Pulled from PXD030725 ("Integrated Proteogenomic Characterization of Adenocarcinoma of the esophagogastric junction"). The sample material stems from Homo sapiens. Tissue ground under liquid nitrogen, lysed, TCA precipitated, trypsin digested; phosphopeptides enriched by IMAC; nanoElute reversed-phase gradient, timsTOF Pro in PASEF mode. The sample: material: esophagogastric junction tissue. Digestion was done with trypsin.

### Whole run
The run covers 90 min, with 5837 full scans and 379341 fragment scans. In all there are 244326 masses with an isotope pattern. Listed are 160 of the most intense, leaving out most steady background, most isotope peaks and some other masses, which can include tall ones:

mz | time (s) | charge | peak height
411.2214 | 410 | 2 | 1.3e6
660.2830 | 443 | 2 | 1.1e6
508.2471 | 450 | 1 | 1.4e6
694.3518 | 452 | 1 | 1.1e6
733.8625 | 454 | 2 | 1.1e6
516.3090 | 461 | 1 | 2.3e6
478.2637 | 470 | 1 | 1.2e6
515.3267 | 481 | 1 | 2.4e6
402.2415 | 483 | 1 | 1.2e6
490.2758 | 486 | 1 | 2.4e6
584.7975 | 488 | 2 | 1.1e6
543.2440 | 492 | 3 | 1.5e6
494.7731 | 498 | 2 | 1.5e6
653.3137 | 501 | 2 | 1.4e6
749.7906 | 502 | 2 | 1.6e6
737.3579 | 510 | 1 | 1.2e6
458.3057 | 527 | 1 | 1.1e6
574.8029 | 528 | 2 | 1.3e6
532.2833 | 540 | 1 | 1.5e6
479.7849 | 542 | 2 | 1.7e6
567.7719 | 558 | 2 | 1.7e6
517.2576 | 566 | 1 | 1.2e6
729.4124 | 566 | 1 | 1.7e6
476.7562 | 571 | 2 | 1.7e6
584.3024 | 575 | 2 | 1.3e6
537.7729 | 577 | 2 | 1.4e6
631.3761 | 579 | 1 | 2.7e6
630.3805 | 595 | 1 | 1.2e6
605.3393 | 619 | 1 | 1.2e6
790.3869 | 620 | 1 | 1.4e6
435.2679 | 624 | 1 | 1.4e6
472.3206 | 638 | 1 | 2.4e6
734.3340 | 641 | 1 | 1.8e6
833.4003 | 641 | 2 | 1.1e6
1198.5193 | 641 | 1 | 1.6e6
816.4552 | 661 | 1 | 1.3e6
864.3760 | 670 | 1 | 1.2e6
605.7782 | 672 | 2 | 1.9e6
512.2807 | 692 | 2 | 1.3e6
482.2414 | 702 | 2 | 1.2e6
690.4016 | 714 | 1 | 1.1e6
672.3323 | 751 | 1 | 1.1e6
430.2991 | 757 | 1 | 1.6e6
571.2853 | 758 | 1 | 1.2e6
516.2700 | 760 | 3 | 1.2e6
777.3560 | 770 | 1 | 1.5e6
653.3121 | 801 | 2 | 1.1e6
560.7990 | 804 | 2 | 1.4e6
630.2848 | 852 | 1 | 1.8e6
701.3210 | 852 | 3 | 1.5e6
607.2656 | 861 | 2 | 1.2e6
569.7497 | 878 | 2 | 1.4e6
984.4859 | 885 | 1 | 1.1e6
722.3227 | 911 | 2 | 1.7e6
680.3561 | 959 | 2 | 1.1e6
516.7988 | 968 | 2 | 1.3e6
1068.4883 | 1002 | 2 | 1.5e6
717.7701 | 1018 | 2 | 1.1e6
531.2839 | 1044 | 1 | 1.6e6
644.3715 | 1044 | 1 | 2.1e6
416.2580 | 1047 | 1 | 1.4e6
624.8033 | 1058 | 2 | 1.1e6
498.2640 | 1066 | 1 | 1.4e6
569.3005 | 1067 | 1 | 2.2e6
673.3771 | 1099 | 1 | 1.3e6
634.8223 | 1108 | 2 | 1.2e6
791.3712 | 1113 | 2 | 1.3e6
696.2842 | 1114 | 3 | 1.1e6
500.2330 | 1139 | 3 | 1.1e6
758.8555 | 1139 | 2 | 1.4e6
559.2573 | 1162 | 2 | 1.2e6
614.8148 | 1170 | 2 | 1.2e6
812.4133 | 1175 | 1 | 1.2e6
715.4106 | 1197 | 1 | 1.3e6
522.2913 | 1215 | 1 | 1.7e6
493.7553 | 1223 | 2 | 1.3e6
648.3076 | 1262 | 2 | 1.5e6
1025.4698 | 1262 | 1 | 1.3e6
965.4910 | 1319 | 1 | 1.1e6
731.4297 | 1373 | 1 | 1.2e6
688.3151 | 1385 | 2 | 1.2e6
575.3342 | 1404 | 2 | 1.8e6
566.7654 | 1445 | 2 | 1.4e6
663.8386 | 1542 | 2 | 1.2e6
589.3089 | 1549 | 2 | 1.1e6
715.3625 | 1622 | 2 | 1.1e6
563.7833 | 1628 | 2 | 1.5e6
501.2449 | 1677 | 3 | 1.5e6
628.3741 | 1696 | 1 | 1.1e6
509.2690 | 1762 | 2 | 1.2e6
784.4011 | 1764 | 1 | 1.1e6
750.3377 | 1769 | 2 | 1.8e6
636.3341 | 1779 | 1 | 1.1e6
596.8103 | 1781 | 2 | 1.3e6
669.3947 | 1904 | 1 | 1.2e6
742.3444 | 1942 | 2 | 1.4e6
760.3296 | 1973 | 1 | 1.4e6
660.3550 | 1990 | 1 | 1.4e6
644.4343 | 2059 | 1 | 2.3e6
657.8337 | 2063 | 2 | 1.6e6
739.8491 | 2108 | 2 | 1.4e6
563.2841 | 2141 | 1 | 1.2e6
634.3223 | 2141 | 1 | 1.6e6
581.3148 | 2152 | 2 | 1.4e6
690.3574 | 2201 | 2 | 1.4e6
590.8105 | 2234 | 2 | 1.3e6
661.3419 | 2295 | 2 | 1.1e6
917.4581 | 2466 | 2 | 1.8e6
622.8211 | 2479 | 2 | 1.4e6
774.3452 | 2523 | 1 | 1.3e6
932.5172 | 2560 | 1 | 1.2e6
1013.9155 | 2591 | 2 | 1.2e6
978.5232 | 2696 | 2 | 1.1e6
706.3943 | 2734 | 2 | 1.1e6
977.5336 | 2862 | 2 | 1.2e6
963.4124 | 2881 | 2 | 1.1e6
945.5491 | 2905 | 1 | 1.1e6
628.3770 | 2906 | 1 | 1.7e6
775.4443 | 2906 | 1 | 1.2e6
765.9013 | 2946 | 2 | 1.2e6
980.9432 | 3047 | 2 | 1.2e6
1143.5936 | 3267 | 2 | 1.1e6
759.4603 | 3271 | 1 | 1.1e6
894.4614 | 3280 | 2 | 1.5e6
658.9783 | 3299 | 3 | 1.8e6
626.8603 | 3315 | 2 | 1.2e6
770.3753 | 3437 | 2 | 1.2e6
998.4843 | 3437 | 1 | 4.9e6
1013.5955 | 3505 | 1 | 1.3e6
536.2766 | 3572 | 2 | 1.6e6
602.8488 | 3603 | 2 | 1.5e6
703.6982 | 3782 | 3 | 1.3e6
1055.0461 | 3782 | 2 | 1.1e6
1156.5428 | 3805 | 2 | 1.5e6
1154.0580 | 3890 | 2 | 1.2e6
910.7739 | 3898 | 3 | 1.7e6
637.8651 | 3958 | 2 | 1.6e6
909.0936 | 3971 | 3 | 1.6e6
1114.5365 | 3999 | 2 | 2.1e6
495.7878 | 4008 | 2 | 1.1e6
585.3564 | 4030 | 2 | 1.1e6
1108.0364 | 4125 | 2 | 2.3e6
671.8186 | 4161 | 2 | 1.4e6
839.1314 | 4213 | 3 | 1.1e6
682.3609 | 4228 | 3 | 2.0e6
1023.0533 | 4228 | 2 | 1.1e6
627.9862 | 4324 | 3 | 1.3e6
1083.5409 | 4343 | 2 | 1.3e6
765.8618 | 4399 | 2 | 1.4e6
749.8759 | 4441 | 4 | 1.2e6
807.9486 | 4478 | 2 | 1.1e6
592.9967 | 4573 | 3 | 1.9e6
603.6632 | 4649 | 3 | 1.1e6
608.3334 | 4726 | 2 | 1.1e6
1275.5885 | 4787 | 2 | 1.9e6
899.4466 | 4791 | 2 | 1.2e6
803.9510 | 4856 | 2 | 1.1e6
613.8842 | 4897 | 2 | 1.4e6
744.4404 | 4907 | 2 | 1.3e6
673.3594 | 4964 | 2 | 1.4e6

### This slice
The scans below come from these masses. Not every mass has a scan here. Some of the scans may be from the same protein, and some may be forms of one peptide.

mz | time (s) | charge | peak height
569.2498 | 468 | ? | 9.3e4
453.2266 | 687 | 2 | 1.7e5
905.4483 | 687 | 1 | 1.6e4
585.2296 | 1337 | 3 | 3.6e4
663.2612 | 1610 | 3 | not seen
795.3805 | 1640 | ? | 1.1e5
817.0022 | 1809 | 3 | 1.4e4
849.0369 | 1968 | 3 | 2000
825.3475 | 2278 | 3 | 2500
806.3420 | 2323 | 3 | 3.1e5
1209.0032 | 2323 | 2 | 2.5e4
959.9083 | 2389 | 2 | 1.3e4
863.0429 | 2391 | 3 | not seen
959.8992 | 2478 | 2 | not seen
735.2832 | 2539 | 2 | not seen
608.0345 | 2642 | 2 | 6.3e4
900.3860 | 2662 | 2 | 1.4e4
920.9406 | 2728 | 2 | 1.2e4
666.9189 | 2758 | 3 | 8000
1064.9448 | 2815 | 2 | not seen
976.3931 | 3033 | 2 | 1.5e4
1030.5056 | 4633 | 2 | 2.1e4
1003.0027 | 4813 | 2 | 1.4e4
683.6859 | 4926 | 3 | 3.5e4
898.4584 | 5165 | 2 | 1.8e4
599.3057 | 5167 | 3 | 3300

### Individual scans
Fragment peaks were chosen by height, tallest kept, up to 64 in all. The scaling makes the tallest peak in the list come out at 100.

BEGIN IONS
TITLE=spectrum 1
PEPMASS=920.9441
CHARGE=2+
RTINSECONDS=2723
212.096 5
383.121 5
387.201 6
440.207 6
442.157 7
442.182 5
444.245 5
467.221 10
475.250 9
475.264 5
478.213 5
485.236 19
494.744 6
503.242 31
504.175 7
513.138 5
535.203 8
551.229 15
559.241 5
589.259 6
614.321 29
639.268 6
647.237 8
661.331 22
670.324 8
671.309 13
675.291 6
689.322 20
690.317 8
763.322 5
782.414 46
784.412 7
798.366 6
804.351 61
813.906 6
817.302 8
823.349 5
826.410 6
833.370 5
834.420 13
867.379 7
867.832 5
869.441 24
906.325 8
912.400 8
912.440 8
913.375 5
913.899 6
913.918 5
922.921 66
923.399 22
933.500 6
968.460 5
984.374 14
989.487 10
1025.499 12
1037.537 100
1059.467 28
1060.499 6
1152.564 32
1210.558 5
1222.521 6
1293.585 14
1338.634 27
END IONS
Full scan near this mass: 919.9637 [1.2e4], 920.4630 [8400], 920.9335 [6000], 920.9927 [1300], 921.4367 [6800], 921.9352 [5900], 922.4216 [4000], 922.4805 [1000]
Marked peaks: 614.321 (y6); 782.414 (y8 +PA); 869.441 (y9 +S); 1037.537 (y11 +PA); 1152.564 (y12 +D); 1338.634 (y13 +W); 503.242 (b6); 689.322 (b7 +W); 804.351 (b8 +D); 1059.467 (b11 +PAS); 485.236 (b6-H2O); 671.309 (b7-H2O); 475.250 (a6); 661.331 (a7); 387.201 (int SLW)
Putative IDs:
1. SGASSLWDPASPAPTSGPR | fairly confident

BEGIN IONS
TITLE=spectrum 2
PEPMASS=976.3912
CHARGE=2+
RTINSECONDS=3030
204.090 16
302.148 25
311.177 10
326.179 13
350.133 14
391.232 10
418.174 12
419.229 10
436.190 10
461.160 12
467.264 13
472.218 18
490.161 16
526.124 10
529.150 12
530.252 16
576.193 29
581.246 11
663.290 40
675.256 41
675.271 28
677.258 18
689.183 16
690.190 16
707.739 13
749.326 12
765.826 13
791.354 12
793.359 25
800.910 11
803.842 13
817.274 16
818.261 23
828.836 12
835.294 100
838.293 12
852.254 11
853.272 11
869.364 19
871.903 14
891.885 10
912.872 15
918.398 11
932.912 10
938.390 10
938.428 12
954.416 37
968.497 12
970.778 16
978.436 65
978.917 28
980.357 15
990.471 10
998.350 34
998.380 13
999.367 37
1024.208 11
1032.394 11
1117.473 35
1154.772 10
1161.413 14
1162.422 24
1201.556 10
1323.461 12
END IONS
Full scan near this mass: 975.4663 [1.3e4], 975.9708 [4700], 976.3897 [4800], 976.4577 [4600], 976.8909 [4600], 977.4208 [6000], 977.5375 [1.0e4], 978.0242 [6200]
Marked peaks: nothing assigned
Putative IDs: unidentified

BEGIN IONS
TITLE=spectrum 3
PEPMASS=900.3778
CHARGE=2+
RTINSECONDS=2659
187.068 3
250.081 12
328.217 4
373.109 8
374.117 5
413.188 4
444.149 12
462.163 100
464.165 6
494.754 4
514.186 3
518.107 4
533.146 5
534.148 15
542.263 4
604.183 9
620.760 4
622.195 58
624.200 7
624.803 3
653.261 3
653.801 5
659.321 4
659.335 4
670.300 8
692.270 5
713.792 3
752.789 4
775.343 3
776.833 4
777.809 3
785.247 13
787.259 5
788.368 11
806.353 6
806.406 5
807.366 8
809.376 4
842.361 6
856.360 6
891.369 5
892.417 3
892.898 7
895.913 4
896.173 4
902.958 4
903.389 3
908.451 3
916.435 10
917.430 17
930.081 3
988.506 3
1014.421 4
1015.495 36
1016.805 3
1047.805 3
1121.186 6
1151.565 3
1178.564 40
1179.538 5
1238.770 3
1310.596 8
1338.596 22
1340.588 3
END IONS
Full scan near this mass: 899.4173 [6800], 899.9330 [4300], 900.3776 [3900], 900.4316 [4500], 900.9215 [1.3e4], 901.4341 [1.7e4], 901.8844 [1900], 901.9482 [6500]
Marked peaks: 250.081 (y2 +C[Carbamidomethyl]A); 462.163 (y4 +PD); 622.195 (y5 +C[Carbamidomethyl]); 785.247 (y6 +Y); 659.335 (b5); 788.368 (b6 +E); 916.435 (b7 +Q); 1015.495 (b8 +V); 1178.564 (b9 +Y); 1338.596 (b10 +C[Carbamidomethyl]); 444.149 (y4-H2O); 604.183 (y5-H2O); 1310.596 (a10); 891.369 (precursor-H2O++); 533.146 (int C[Carbamidomethyl]PDC[Carbamidomethyl])
Putative IDs:
1. FVFHQEQVYC[Carbamidomethyl]PDC[Carbamidomethyl]A | confident

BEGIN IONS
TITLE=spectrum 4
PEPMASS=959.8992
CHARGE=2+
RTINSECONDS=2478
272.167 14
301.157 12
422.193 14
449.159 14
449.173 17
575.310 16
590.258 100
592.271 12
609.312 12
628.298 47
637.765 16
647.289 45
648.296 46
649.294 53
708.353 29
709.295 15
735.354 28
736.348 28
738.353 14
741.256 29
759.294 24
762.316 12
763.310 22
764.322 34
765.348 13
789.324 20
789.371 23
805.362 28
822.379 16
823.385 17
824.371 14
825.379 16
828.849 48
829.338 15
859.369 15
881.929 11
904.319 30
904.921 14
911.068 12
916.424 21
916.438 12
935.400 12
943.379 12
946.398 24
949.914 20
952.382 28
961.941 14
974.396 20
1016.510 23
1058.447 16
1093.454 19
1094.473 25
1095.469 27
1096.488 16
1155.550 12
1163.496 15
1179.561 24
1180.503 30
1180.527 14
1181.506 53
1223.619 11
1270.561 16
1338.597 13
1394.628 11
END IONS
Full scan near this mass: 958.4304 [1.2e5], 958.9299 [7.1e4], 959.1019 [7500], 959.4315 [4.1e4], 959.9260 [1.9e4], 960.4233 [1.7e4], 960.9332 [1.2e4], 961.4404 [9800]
Marked peaks: nothing assigned
Putative IDs: unassigned

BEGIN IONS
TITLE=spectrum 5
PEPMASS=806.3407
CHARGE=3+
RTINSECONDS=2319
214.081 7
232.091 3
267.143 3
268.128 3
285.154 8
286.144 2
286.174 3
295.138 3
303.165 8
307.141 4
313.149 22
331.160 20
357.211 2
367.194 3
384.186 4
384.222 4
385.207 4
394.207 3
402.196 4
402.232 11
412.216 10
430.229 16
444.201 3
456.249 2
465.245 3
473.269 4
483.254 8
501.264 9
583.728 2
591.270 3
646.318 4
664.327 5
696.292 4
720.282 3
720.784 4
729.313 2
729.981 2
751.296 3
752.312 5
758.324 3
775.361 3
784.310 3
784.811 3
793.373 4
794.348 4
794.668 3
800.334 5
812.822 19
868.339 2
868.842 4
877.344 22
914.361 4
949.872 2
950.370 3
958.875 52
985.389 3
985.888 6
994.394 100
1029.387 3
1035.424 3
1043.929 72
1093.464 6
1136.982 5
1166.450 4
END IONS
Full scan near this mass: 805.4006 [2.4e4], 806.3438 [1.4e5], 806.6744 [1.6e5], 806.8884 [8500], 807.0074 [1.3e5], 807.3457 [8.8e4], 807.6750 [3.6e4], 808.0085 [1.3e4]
Marked peaks: 307.141 (y2 +C[Carbamidomethyl]K); 444.201 (y3 +H); 591.270 (y4 +F); 751.296 (y5 +C[Carbamidomethyl]); 914.361 (y6 +Y); 1029.387 (y7 +D); 1166.450 (y8 +H); 583.728 (y8++); 720.282 (y10++ +SW); 784.310 (y11++ +Q); 812.822 (y12++ +G); 877.344 (y13++ +E); 958.875 (y14++ +Y); 994.394 (y15++ +A); 1043.929 (y16++ +V); 1093.464 (y17++ +V); 729.313 (y17+++); 1136.982 (y18++ +S); 758.324 (y18+++); 232.091 (b3 +GSS); 331.160 (b4 +V); 430.229 (b5 +V); 501.264 (b6 +A); 664.327 (b7 +Y); 793.373 (b8 +E); 868.339 (y13-H2O++); 949.872 (y14-H2O++); 950.370 (y14-NH3++); 985.389 (y15-H2O++); 985.888 (y15-NH3++); 214.081 (b3-H2O); 313.149 (b4-H2O); 412.216 (b5-H2O); 483.254 (b6-H2O); 646.318 (b7-H2O); 775.361 (b8-H2O); 303.165 (a4); 402.232 (a5); 473.269 (a6); 800.334 (precursor-H2O+++); 286.174 (int SVV); 357.211 (int SVVA); 720.784 (y10++ iso1); 784.811 (y11++ iso1); 868.842 (y13-H2O++ iso1)
Putative IDs:
1. GSSVVAYEGQSWHDYC[Carbamidomethyl]FHC[Carbamidomethyl]K | confident

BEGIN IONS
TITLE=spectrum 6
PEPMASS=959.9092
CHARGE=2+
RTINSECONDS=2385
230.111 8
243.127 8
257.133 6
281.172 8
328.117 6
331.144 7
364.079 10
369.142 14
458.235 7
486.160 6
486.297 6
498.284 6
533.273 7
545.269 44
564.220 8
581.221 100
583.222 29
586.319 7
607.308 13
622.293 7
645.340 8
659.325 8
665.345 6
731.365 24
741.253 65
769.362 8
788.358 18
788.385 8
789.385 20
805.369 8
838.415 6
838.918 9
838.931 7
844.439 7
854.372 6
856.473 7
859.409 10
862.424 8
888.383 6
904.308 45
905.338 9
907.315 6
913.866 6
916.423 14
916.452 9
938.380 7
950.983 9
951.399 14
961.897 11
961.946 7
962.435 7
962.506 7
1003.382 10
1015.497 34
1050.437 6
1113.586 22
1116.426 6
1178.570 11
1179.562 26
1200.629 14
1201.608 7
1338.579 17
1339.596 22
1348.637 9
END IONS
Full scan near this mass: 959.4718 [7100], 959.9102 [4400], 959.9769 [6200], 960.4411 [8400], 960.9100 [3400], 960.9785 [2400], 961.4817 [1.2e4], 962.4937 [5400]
Marked peaks: 369.142 (y3 +C[Trioxidation]AK); 581.221 (y5 +PD); 741.253 (y6 +C[Carbamidomethyl]); 904.308 (y7 +Y); 1003.382 (y8 +V); 659.325 (b5); 916.423 (b7 +EQ); 1015.497 (b8 +V); 1178.570 (b9 +Y); 1338.579 (b10 +C[Carbamidomethyl]); 951.399 (precursor-NH3++); 364.079 (int PDC[Trioxidation])
Putative IDs:
1. FVFHQEQVYC[Carbamidomethyl]PDC[Trioxidation]AK | tentative

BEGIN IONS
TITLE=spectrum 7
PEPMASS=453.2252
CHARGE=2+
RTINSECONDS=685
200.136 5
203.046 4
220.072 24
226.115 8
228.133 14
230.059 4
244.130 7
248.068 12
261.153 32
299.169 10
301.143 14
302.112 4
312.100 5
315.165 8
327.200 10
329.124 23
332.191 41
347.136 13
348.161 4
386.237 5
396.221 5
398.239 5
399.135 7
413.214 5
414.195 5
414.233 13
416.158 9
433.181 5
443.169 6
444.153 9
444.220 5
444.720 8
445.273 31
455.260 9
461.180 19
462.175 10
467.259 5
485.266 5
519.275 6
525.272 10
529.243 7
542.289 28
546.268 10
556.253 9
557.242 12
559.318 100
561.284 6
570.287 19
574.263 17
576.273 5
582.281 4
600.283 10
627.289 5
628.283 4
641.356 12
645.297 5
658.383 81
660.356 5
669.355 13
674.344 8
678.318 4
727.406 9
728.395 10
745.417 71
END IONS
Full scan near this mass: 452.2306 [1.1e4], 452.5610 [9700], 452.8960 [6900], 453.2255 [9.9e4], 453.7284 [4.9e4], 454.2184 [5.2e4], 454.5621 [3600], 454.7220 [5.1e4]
Marked peaks: 261.153 (y2 +NK); 332.191 (y3 +A); 445.273 (y4 +L); 559.318 (y5 +N); 658.383 (y6 +V); 745.417 (y7 +S); 248.068 (b2 +C[Carbamidomethyl]S); 347.136 (b3 +V); 461.180 (b4 +N); 574.263 (b5 +L); 645.297 (b6 +A); 244.130 (y2-NH3); 315.165 (y3-NH3); 542.289 (y5-NH3); 641.356 (y6-NH3); 727.406 (y7-H2O); 728.395 (y7-NH3); 230.059 (b2-H2O); 329.124 (b3-H2O); 443.169 (b4-H2O); 444.153 (b4-NH3); 556.253 (b5-H2O); 557.242 (b5-NH3); 627.289 (b6-H2O); 220.072 (a2); 433.181 (a4); 546.268 (a5); 444.220 (precursor-H2O++); 200.136 (int NL-CO); 228.133 (int NL); 299.169 (int NLA); 327.200 (int VNL); 398.239 (int VNLA); 413.214 (int NLAN); 414.233 (int SVNL)
Putative IDs:
1. C[Carbamidomethyl]SVNLANK | confident

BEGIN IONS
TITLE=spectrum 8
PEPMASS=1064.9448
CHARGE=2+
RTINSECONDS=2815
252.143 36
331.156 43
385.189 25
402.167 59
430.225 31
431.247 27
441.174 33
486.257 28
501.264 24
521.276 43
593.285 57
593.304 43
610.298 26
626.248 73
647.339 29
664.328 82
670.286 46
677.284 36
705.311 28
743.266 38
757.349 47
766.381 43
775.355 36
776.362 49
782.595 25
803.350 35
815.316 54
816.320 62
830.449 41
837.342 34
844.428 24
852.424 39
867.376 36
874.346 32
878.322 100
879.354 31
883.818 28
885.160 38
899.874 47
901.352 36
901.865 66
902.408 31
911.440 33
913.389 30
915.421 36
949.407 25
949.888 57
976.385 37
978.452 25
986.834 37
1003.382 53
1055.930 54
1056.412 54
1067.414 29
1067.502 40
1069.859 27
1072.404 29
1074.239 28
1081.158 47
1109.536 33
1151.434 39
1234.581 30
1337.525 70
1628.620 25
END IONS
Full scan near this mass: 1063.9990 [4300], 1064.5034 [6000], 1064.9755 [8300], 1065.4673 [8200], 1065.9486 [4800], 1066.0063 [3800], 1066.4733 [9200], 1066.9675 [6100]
Relative to scan 5, the neutral mass is about 288.13 Da lighter. Recurring here: that scan's b4, b5, b6 and b7. Moved by the same mass, divided by the ion's charge: that scan's y6 to 626.248 (y4 here), y8 to 878.322 (y6 here), y16++ to 899.874 (y14++ here), y17++ to 949.407 (y15++ here).
Marked peaks: 626.248 (y4); 878.322 (y6 +HD); 1151.434 (y8 +SW); 1628.620 (y12); 899.874 (y14++ +VA); 949.407 (y15++ +V); 331.156 (b4); 430.225 (b5 +V); 501.264 (b6 +A); 664.328 (b7 +Y); 978.452 (b10 +EGQ); 775.355 (b8-H2O); 1055.930 (precursor-H2O++); 1056.412 (precursor-NH3++)
Putative IDs:
1. GSSVVAYEGQSWHDYC[Carbamidomethyl]FH | leaning

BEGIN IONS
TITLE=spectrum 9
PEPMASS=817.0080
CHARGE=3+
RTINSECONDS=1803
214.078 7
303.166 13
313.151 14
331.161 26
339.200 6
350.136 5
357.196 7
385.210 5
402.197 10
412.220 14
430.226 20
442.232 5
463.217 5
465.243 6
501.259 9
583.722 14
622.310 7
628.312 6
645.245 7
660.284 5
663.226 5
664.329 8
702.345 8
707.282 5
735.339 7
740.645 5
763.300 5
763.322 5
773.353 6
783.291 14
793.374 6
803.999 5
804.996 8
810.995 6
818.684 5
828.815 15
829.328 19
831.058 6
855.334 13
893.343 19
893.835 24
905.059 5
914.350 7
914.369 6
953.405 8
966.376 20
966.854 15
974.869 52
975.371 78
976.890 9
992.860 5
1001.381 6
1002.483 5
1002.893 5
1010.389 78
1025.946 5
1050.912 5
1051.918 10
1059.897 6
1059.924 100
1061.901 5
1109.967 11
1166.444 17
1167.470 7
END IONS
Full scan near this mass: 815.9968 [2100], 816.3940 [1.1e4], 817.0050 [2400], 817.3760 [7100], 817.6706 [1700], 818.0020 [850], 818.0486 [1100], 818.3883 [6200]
Marked peaks: 914.369 (y6); 1166.444 (y8 +HD); 583.722 (y8++); 828.815 (y12++); 893.343 (y13++ +E); 974.869 (y14++ +Y); 1010.389 (y15++ +A); 1059.924 (y16++ +V); 331.161 (b4); 430.226 (b5 +V); 501.259 (b6 +A); 664.329 (b7 +Y); 793.374 (b8 +E); 966.376 (y14-NH3++); 1001.381 (y15-H2O++); 1050.912 (y16-H2O++); 214.078 (b3-H2O); 313.151 (b4-H2O); 412.220 (b5-H2O); 303.166 (a4); 810.995 (precursor-H2O+++); 350.136 (int YEG); 463.217 (int VAYE); 975.371 (y14++ iso1)
Putative IDs:
1. GSSVVAYEGQSW[Dioxidation]HDYC[Carbamidomethyl]FHC[Carbamidomethyl]K | doubtful

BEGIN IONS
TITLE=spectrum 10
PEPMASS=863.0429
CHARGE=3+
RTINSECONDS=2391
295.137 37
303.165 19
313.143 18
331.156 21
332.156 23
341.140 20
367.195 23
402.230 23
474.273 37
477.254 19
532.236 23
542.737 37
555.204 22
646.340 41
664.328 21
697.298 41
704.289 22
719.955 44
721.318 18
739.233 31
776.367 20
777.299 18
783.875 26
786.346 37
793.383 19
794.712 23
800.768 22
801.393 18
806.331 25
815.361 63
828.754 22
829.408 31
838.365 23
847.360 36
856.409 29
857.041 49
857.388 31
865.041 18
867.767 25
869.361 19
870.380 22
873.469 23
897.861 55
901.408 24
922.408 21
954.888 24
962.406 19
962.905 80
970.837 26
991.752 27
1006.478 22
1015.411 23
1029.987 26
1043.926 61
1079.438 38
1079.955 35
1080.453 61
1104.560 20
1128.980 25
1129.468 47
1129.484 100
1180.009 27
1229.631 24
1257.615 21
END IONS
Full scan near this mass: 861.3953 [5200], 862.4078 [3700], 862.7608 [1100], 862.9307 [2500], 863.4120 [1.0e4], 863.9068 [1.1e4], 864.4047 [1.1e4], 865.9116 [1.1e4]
Marked peaks: 477.254 (y3 +C[Carbamidomethyl]KK[Acetyl]); 542.737 (y7++); 869.361 (y12++); 897.861 (y13++ +G); 962.406 (y14++ +E); 1043.926 (y15++ +Y); 1079.438 (y16++ +A); 1128.980 (y17++ +V); 331.156 (b4); 664.328 (b7 +VAY); 793.383 (b8 +E); 303.165 (a4); 857.041 (precursor-H2O+++)
Putative IDs:
1. GSSVVAYEGQSWHDYC[Carbamidomethyl]FHC[Carbamidomethyl]KK[Acetyl] | doubtful
2. GSSVVAYEGQSWHDYC[Carbamidomethyl]FHC[Carbamidomethyl]K[Acetyl]K | doubtful
These differ only in where the modification sits.

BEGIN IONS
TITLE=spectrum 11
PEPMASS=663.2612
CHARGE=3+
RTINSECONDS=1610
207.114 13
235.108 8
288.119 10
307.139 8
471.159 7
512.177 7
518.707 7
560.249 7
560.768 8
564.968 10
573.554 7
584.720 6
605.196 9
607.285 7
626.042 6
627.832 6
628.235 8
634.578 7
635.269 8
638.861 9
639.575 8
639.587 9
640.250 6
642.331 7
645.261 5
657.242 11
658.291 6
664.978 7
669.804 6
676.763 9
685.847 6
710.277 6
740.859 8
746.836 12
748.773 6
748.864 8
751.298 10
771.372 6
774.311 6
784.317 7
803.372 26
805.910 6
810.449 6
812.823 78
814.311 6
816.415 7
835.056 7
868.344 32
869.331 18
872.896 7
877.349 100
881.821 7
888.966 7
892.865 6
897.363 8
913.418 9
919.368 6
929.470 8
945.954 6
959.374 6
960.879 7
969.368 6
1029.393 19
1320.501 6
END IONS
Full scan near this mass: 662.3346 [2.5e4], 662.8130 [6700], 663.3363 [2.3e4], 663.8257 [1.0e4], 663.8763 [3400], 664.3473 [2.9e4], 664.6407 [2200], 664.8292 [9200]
Compared with scan 5, this peptide measures about 429.24 Da lighter. The peaks in common include that scan's y2, y5, y7, y11++, y12++ and y13++.
Marked peaks: 307.139 (y2 +C[Carbamidomethyl]K); 751.298 (y5 +C[Carbamidomethyl]FH); 1029.393 (y7 +DY); 676.763 (y9++ +WH); 784.317 (y11++ +QS); 812.823 (y12++ +G); 877.349 (y13++ +E); 639.587 (y14+++ +Y); 235.108 (b2 +AY); 868.344 (y13-H2O++); 207.114 (a2); 605.196 (int C[Carbamidomethyl]FHC[Carbamidomethyl])
Putative IDs:
1. AYEGQSWHDYC[Carbamidomethyl]FHC[Carbamidomethyl]K | confident

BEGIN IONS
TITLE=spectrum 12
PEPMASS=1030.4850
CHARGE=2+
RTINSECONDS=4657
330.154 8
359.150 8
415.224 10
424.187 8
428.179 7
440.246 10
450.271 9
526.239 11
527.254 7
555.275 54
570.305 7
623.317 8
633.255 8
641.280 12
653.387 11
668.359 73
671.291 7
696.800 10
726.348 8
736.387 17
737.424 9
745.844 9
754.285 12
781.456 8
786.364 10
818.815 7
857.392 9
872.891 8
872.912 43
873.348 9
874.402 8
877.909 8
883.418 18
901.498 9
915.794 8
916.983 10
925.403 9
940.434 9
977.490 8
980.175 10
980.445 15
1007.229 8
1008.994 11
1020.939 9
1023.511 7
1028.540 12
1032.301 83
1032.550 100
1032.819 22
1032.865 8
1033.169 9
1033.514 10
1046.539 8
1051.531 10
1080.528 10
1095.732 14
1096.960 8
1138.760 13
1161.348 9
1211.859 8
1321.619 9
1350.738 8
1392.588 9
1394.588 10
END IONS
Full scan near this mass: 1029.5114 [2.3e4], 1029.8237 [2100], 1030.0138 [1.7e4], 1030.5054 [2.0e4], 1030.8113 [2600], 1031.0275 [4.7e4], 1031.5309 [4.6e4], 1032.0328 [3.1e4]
Marked peaks: 754.285 (y5); 980.445 (y7 +LL); 1392.588 (y11); 696.800 (y11++); 872.912 (y15++); 555.275 (b6); 668.359 (b7 +L); 1080.528 (b11); 450.271 (int PAALP)
Putative IDs:
1. DISPAALPGEELLC[Carbamidomethyl]C[Carbamidomethyl]VC[Carbamidomethyl]R | fairly confident

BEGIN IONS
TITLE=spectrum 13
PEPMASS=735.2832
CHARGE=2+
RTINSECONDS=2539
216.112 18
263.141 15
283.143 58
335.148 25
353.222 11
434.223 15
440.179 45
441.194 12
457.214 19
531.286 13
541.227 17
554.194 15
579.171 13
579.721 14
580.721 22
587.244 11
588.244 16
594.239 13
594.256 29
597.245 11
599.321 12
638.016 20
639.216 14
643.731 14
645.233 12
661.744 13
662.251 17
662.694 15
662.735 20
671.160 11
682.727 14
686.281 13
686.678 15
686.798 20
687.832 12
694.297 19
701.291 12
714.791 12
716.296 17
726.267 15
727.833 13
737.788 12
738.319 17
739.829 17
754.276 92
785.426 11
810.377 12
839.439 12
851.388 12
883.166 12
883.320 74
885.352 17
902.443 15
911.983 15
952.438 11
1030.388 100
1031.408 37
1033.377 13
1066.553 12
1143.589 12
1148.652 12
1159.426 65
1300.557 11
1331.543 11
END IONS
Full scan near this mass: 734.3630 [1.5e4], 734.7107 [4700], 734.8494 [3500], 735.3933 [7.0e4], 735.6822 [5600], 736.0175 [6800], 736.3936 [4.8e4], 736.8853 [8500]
Marked peaks: 335.148 (y2 +C[Carbamidomethyl]R); 434.223 (y3 +V); 594.256 (y4 +C[Carbamidomethyl]); 754.276 (y5 +C[Carbamidomethyl]); 883.320 (y6 +E); 1030.388 (y7 +F); 1159.426 (y8 +E); 661.744 (y9++ +Y); 440.179 (b3 +FYE); 587.244 (b4 +F); 716.296 (b5 +E); 283.143 (a2); 726.267 (precursor-H2O++); 662.251 (y9++ iso1)
Putative IDs:
1. FYEFEC[Carbamidomethyl]C[Carbamidomethyl]VC[Carbamidomethyl]R | confident

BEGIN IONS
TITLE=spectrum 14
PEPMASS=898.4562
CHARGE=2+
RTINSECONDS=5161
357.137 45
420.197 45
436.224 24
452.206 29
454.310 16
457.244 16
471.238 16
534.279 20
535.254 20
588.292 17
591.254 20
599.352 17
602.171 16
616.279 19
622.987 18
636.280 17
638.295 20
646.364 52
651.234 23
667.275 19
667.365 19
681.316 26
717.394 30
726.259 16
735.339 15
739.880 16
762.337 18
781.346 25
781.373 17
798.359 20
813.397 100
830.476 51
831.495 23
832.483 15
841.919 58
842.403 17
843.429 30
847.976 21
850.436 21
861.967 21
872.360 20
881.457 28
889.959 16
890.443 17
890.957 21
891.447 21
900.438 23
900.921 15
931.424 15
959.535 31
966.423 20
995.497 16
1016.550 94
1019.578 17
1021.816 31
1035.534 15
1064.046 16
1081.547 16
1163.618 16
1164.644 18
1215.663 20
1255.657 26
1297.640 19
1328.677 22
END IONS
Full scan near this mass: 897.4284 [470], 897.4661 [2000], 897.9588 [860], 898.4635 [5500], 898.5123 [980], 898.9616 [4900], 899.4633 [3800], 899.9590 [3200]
Marked peaks: 420.197 (y3 +MNR); 646.364 (y5 +LL); 717.394 (y6 +A); 830.476 (y7 +I); 959.535 (y8 +E); 1016.550 (y9 +G); 1163.618 (y10 +F); 813.397 (y14++); 841.919 (y15++ +G); 966.423 (b9); 452.206 (b5-H2O); 762.337 (b7-H2O); 889.959 (precursor-NH3++); 357.137 (int GPSD)
Putative IDs:
1. LGPSDYFGEIALLMNR | confident

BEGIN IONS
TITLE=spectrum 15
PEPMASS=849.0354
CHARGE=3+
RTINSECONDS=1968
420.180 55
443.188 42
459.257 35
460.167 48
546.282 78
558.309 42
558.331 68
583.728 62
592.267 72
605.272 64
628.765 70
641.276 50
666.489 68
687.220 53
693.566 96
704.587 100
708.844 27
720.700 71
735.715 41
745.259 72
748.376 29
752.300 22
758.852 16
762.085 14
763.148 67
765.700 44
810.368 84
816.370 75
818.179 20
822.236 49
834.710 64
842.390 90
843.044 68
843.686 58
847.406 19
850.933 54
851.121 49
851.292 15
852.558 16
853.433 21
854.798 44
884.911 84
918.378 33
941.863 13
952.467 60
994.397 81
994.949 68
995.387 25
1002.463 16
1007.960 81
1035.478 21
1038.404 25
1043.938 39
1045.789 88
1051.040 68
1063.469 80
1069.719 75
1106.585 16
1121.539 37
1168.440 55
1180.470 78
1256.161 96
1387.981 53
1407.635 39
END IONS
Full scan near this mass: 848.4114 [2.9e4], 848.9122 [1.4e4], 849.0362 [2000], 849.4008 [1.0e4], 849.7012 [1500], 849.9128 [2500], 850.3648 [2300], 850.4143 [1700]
Marked peaks: 583.728 (y8++); 994.397 (y15++); 1043.938 (y16++ +V); 459.257 (b5); 558.331 (b6 +V); 758.852 (b14++); 816.370 (b15++ +D); 843.044 (precursor-H2O+++)
Putative IDs:
1. KGSSVVAYEGQSWHDYC[Carbamidomethyl]FHC[Carbamidomethyl]K | tentative

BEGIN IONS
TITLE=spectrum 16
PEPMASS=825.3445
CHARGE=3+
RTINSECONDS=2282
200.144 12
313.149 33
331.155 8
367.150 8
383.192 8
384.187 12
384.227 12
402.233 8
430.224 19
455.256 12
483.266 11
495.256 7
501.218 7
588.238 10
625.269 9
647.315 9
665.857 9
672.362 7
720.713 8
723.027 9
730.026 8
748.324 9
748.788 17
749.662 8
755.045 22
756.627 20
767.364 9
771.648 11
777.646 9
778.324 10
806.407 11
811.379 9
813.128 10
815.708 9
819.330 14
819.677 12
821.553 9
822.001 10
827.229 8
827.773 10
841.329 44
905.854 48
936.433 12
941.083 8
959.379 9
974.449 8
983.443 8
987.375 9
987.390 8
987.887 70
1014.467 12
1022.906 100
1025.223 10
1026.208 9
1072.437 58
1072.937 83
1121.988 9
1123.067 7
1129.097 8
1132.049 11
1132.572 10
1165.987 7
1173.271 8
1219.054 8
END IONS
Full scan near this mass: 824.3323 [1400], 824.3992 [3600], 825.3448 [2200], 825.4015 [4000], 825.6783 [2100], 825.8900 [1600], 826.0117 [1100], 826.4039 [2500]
Marked peaks: 501.218 (y3 +H[Carbamidomethyl]C[Carbamidomethyl]K); 748.788 (y10++); 841.329 (y12++ +GQ); 905.854 (y13++ +E); 987.390 (y14++ +Y); 1022.906 (y15++ +A); 1072.437 (y16++ +V); 1121.988 (y17++ +V); 331.155 (b4); 430.224 (b5 +V); 313.149 (b4-H2O); 402.233 (a5); 819.330 (precursor-H2O+++); 819.677 (precursor-NH3+++); 1072.937 (y16++ iso1)
Putative IDs:
1. GSSVVAYEGQSWHDYC[Carbamidomethyl]FH[Carbamidomethyl]C[Carbamidomethyl]K | doubtful

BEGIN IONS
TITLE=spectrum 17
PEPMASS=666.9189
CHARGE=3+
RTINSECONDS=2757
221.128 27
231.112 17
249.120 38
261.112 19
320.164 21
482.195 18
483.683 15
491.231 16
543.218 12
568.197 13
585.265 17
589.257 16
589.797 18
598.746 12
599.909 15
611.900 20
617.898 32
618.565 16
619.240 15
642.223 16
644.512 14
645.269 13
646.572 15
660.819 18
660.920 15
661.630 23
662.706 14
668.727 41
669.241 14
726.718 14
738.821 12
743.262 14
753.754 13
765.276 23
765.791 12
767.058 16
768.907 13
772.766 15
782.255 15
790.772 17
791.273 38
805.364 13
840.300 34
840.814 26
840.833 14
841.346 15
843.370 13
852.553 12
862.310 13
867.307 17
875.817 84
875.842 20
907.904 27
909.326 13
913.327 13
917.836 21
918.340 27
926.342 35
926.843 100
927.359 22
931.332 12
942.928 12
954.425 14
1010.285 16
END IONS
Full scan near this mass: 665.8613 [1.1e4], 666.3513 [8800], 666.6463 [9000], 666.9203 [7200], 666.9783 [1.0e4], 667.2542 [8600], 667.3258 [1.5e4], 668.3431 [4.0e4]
Marked peaks: nothing assigned
Putative IDs: not identified

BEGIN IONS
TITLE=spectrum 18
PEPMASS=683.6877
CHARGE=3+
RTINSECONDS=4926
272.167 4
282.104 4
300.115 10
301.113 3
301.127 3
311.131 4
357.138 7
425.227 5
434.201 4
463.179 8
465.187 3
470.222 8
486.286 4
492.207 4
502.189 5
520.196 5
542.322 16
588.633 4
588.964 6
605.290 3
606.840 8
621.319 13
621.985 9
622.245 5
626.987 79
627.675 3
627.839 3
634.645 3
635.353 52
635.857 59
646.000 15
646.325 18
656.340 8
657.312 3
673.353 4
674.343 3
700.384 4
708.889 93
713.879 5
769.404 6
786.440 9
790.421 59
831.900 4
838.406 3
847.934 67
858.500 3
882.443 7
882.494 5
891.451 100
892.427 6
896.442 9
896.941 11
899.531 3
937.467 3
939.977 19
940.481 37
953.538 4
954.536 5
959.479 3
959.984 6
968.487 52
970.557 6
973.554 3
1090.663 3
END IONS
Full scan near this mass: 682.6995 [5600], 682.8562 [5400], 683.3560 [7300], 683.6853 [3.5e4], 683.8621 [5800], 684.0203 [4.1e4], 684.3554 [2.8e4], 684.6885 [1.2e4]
Relative to scan 14, the neutral mass is about 253.14 Da heavier. Shifted by that mass, divided by the ion's charge: scan 14's y3 to 673.353 (y5 here), y6 to 970.557 (y8 here), y14++ to 939.977 (y16++ here), y15++ to 968.487 (y17++ here).
Marked peaks: 673.353 (y5); 786.440 (y6 +L); 970.557 (y8 +AL); 606.840 (y10++ +EI); 635.353 (y11++ +G); 708.889 (y12++ +F); 790.421 (y13++ +Y); 847.934 (y14++ +D); 891.451 (y15++ +S); 939.977 (y16++ +P); 626.987 (y16+++); 968.487 (y17++ +G); 470.222 (b5); 769.404 (y6-NH3); 882.494 (y7-NH3); 953.538 (y8-NH3); 882.443 (y15-H2O++); 959.479 (y17-H2O++); 357.138 (int GPSD); 463.179 (int PSDY); 635.857 (y11++ iso1); 940.481 (y16++ iso1); 954.536 (y8-NH3 iso1); 959.984 (y17-H2O++ iso1)
Putative IDs:
1. LGPSDYFGEIALLMNRPR | confident

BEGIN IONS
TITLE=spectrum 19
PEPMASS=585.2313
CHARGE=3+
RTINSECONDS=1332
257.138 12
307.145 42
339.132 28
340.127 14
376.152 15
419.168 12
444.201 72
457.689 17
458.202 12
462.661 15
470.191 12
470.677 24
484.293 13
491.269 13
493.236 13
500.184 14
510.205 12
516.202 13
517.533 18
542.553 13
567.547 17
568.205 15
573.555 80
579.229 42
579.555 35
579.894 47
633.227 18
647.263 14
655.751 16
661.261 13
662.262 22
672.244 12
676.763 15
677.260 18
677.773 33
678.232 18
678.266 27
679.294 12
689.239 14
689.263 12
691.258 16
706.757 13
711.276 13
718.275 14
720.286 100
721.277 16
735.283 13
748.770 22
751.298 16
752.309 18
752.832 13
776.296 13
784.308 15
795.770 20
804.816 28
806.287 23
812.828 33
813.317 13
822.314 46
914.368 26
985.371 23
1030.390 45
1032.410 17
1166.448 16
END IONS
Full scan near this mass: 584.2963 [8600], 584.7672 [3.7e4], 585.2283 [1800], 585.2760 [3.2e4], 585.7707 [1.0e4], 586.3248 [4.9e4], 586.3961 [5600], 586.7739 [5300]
Compared with scan 11, this peptide measures about 234.09 Da lighter. Recurring here: that scan's y2, y5, y9++, y11++ and y12++.
Marked peaks: 307.145 (y2 +C[Carbamidomethyl]K); 444.201 (y3 +H); 751.298 (y5 +C[Carbamidomethyl]F); 376.152 (y5++); 914.368 (y6 +Y); 457.689 (y6++); 1166.448 (y8 +HD); 676.763 (y9++ +W); 720.286 (y10++ +S); 784.308 (y11++ +Q); 812.828 (y12++ +G); 655.751 (b10++); 711.276 (y10-H2O++); 822.314 (b7-H2O); 985.371 (b8-H2O); 795.770 (b12-NH3++); 579.229 (precursor-H2O+++); 579.555 (precursor-NH3+++); 579.894 (precursor-NH3+++ iso1); 677.260 (y9++ iso1)
Putative IDs:
1. EGQSWHDYC[Carbamidomethyl]FHC[Carbamidomethyl]K | confident

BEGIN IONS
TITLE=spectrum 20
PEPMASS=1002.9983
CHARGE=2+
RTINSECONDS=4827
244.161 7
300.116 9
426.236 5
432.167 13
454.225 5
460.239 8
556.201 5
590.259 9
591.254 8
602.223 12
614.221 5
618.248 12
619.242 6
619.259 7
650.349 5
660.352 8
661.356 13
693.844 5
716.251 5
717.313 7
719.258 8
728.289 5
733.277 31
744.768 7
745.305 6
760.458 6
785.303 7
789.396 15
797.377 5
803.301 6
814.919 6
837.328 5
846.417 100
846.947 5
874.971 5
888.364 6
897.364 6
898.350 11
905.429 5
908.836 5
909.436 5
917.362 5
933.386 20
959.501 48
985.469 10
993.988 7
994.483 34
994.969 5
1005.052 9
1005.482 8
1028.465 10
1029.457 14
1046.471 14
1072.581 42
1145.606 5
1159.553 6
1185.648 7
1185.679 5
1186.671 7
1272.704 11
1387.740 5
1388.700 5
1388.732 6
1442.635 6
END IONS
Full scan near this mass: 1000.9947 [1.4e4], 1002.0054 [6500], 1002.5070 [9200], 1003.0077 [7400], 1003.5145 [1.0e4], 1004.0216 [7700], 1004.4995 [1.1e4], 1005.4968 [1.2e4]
Marked peaks: 244.161 (y2 +PK); 460.239 (y4 +DT); 660.352 (y6 +LS); 789.396 (y7 +E); 846.417 (y8 +G); 959.501 (y9 +L); 1072.581 (y10 +L); 1185.679 (y11 +L); 1272.704 (y12 +S); 1387.740 (y13 +D); 432.167 (b4); 618.248 (b5 +W); 733.277 (b6 +D); 933.386 (b8 +SL); 1046.471 (b9 +L); 1159.553 (b10 +L); 300.116 (b3-H2O); 716.251 (b6-NH3); 1028.465 (b9-H2O); 1029.457 (b9-NH3); 993.988 (precursor-H2O++); 994.483 (precursor-NH3++); 1388.732 (y13 iso1)
Putative IDs:
1. TSENWDSLLLGELSDTPK | confident

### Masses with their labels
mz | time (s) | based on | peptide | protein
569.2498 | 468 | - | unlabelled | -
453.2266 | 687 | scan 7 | C[Carbamidomethyl]SVNLANK | FHL1 (or a close relative)
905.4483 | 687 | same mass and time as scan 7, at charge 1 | C[Carbamidomethyl]SVNLANK | FHL1 (or a close relative)
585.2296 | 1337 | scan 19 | EGQSWHDYC[Carbamidomethyl]FHC[Carbamidomethyl]K | FHL1 (or a close relative)
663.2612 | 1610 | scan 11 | AYEGQSWHDYC[Carbamidomethyl]FHC[Carbamidomethyl]K | FHL1 (or a close relative)
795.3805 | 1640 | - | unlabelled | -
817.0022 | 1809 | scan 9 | GSSVVAYEGQSW[Dioxidation]HDYC[Carbamidomethyl]FHC[Carbamidomethyl]K (only a guess) | FHL1 (or a close relative), if the peptide is right
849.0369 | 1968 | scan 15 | KGSSVVAYEGQSWHDYC[Carbamidomethyl]FHC[Carbamidomethyl]K (only a guess) | FHL1 (or a close relative), if the peptide is right
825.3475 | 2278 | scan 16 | GSSVVAYEGQSWHDYC[Carbamidomethyl]FH[Carbamidomethyl]C[Carbamidomethyl]K (only a guess) | FHL1 (or a close relative), if the peptide is right
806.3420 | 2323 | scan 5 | GSSVVAYEGQSWHDYC[Carbamidomethyl]FHC[Carbamidomethyl]K | FHL1 (or a close relative)
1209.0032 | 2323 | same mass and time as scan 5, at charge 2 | GSSVVAYEGQSWHDYC[Carbamidomethyl]FHC[Carbamidomethyl]K | FHL1 (or a close relative)
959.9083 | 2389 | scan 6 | FVFHQEQVYC[Carbamidomethyl]PDC[Trioxidation]AK (only a guess) | FHL1 (or a close relative), if the peptide is right
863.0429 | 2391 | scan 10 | GSSVVAYEGQSWHDYC[Carbamidomethyl]FHC[Carbamidomethyl]KK[Acetyl] (only a guess) | FHL1 (or a close relative), if the peptide is right
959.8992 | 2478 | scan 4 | unlabelled | -
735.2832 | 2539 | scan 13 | FYEFEC[Carbamidomethyl]C[Carbamidomethyl]VC[Carbamidomethyl]R | PHF1
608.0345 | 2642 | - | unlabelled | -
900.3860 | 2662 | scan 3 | FVFHQEQVYC[Carbamidomethyl]PDC[Carbamidomethyl]A | FHL1 (or a close relative)
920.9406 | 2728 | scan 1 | SGASSLWDPASPAPTSGPR | PHF1
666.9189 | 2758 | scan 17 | unlabelled | -
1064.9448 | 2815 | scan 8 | GSSVVAYEGQSWHDYC[Carbamidomethyl]FH (uncertain) | FHL1 (or a close relative), if the peptide is right
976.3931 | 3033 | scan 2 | unlabelled | -
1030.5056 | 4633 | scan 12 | DISPAALPGEELLC[Carbamidomethyl]C[Carbamidomethyl]VC[Carbamidomethyl]R | PHF1
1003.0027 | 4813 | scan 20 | TSENWDSLLLGELSDTPK | PHF1
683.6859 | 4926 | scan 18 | LGPSDYFGEIALLMNRPR | PRKAR1A
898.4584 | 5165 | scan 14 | LGPSDYFGEIALLMNR | PRKAR1A
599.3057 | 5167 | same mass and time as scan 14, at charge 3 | LGPSDYFGEIALLMNR | PRKAR1A

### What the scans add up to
- Scans 1, 12, 13 and 20: 4 peptides of PHD finger protein 1 (PHF1, O43189). These scans cover residues 10-28, 77-94, 229-238 and 281-298 of its 567 residues.
- Scans 3, 5, 7, 11 and 19: 5 peptides of Isoform 5 of Four and a half LIM domains protein 1 (FHL1, Q13642-5). These scans cover residues 250-269, 271-278 and 280-293 of its 296 residues. Each could also come from a close relative. Scans 6, 8, 9, 10, 15 and 16 may belong here too.
- Scans 14 and 18: 2 peptides of cAMP-dependent protein kinase type I-alpha regulatory subunit (PRKAR1A, P10644). These scans cover residues 318-335 of its 381 residues.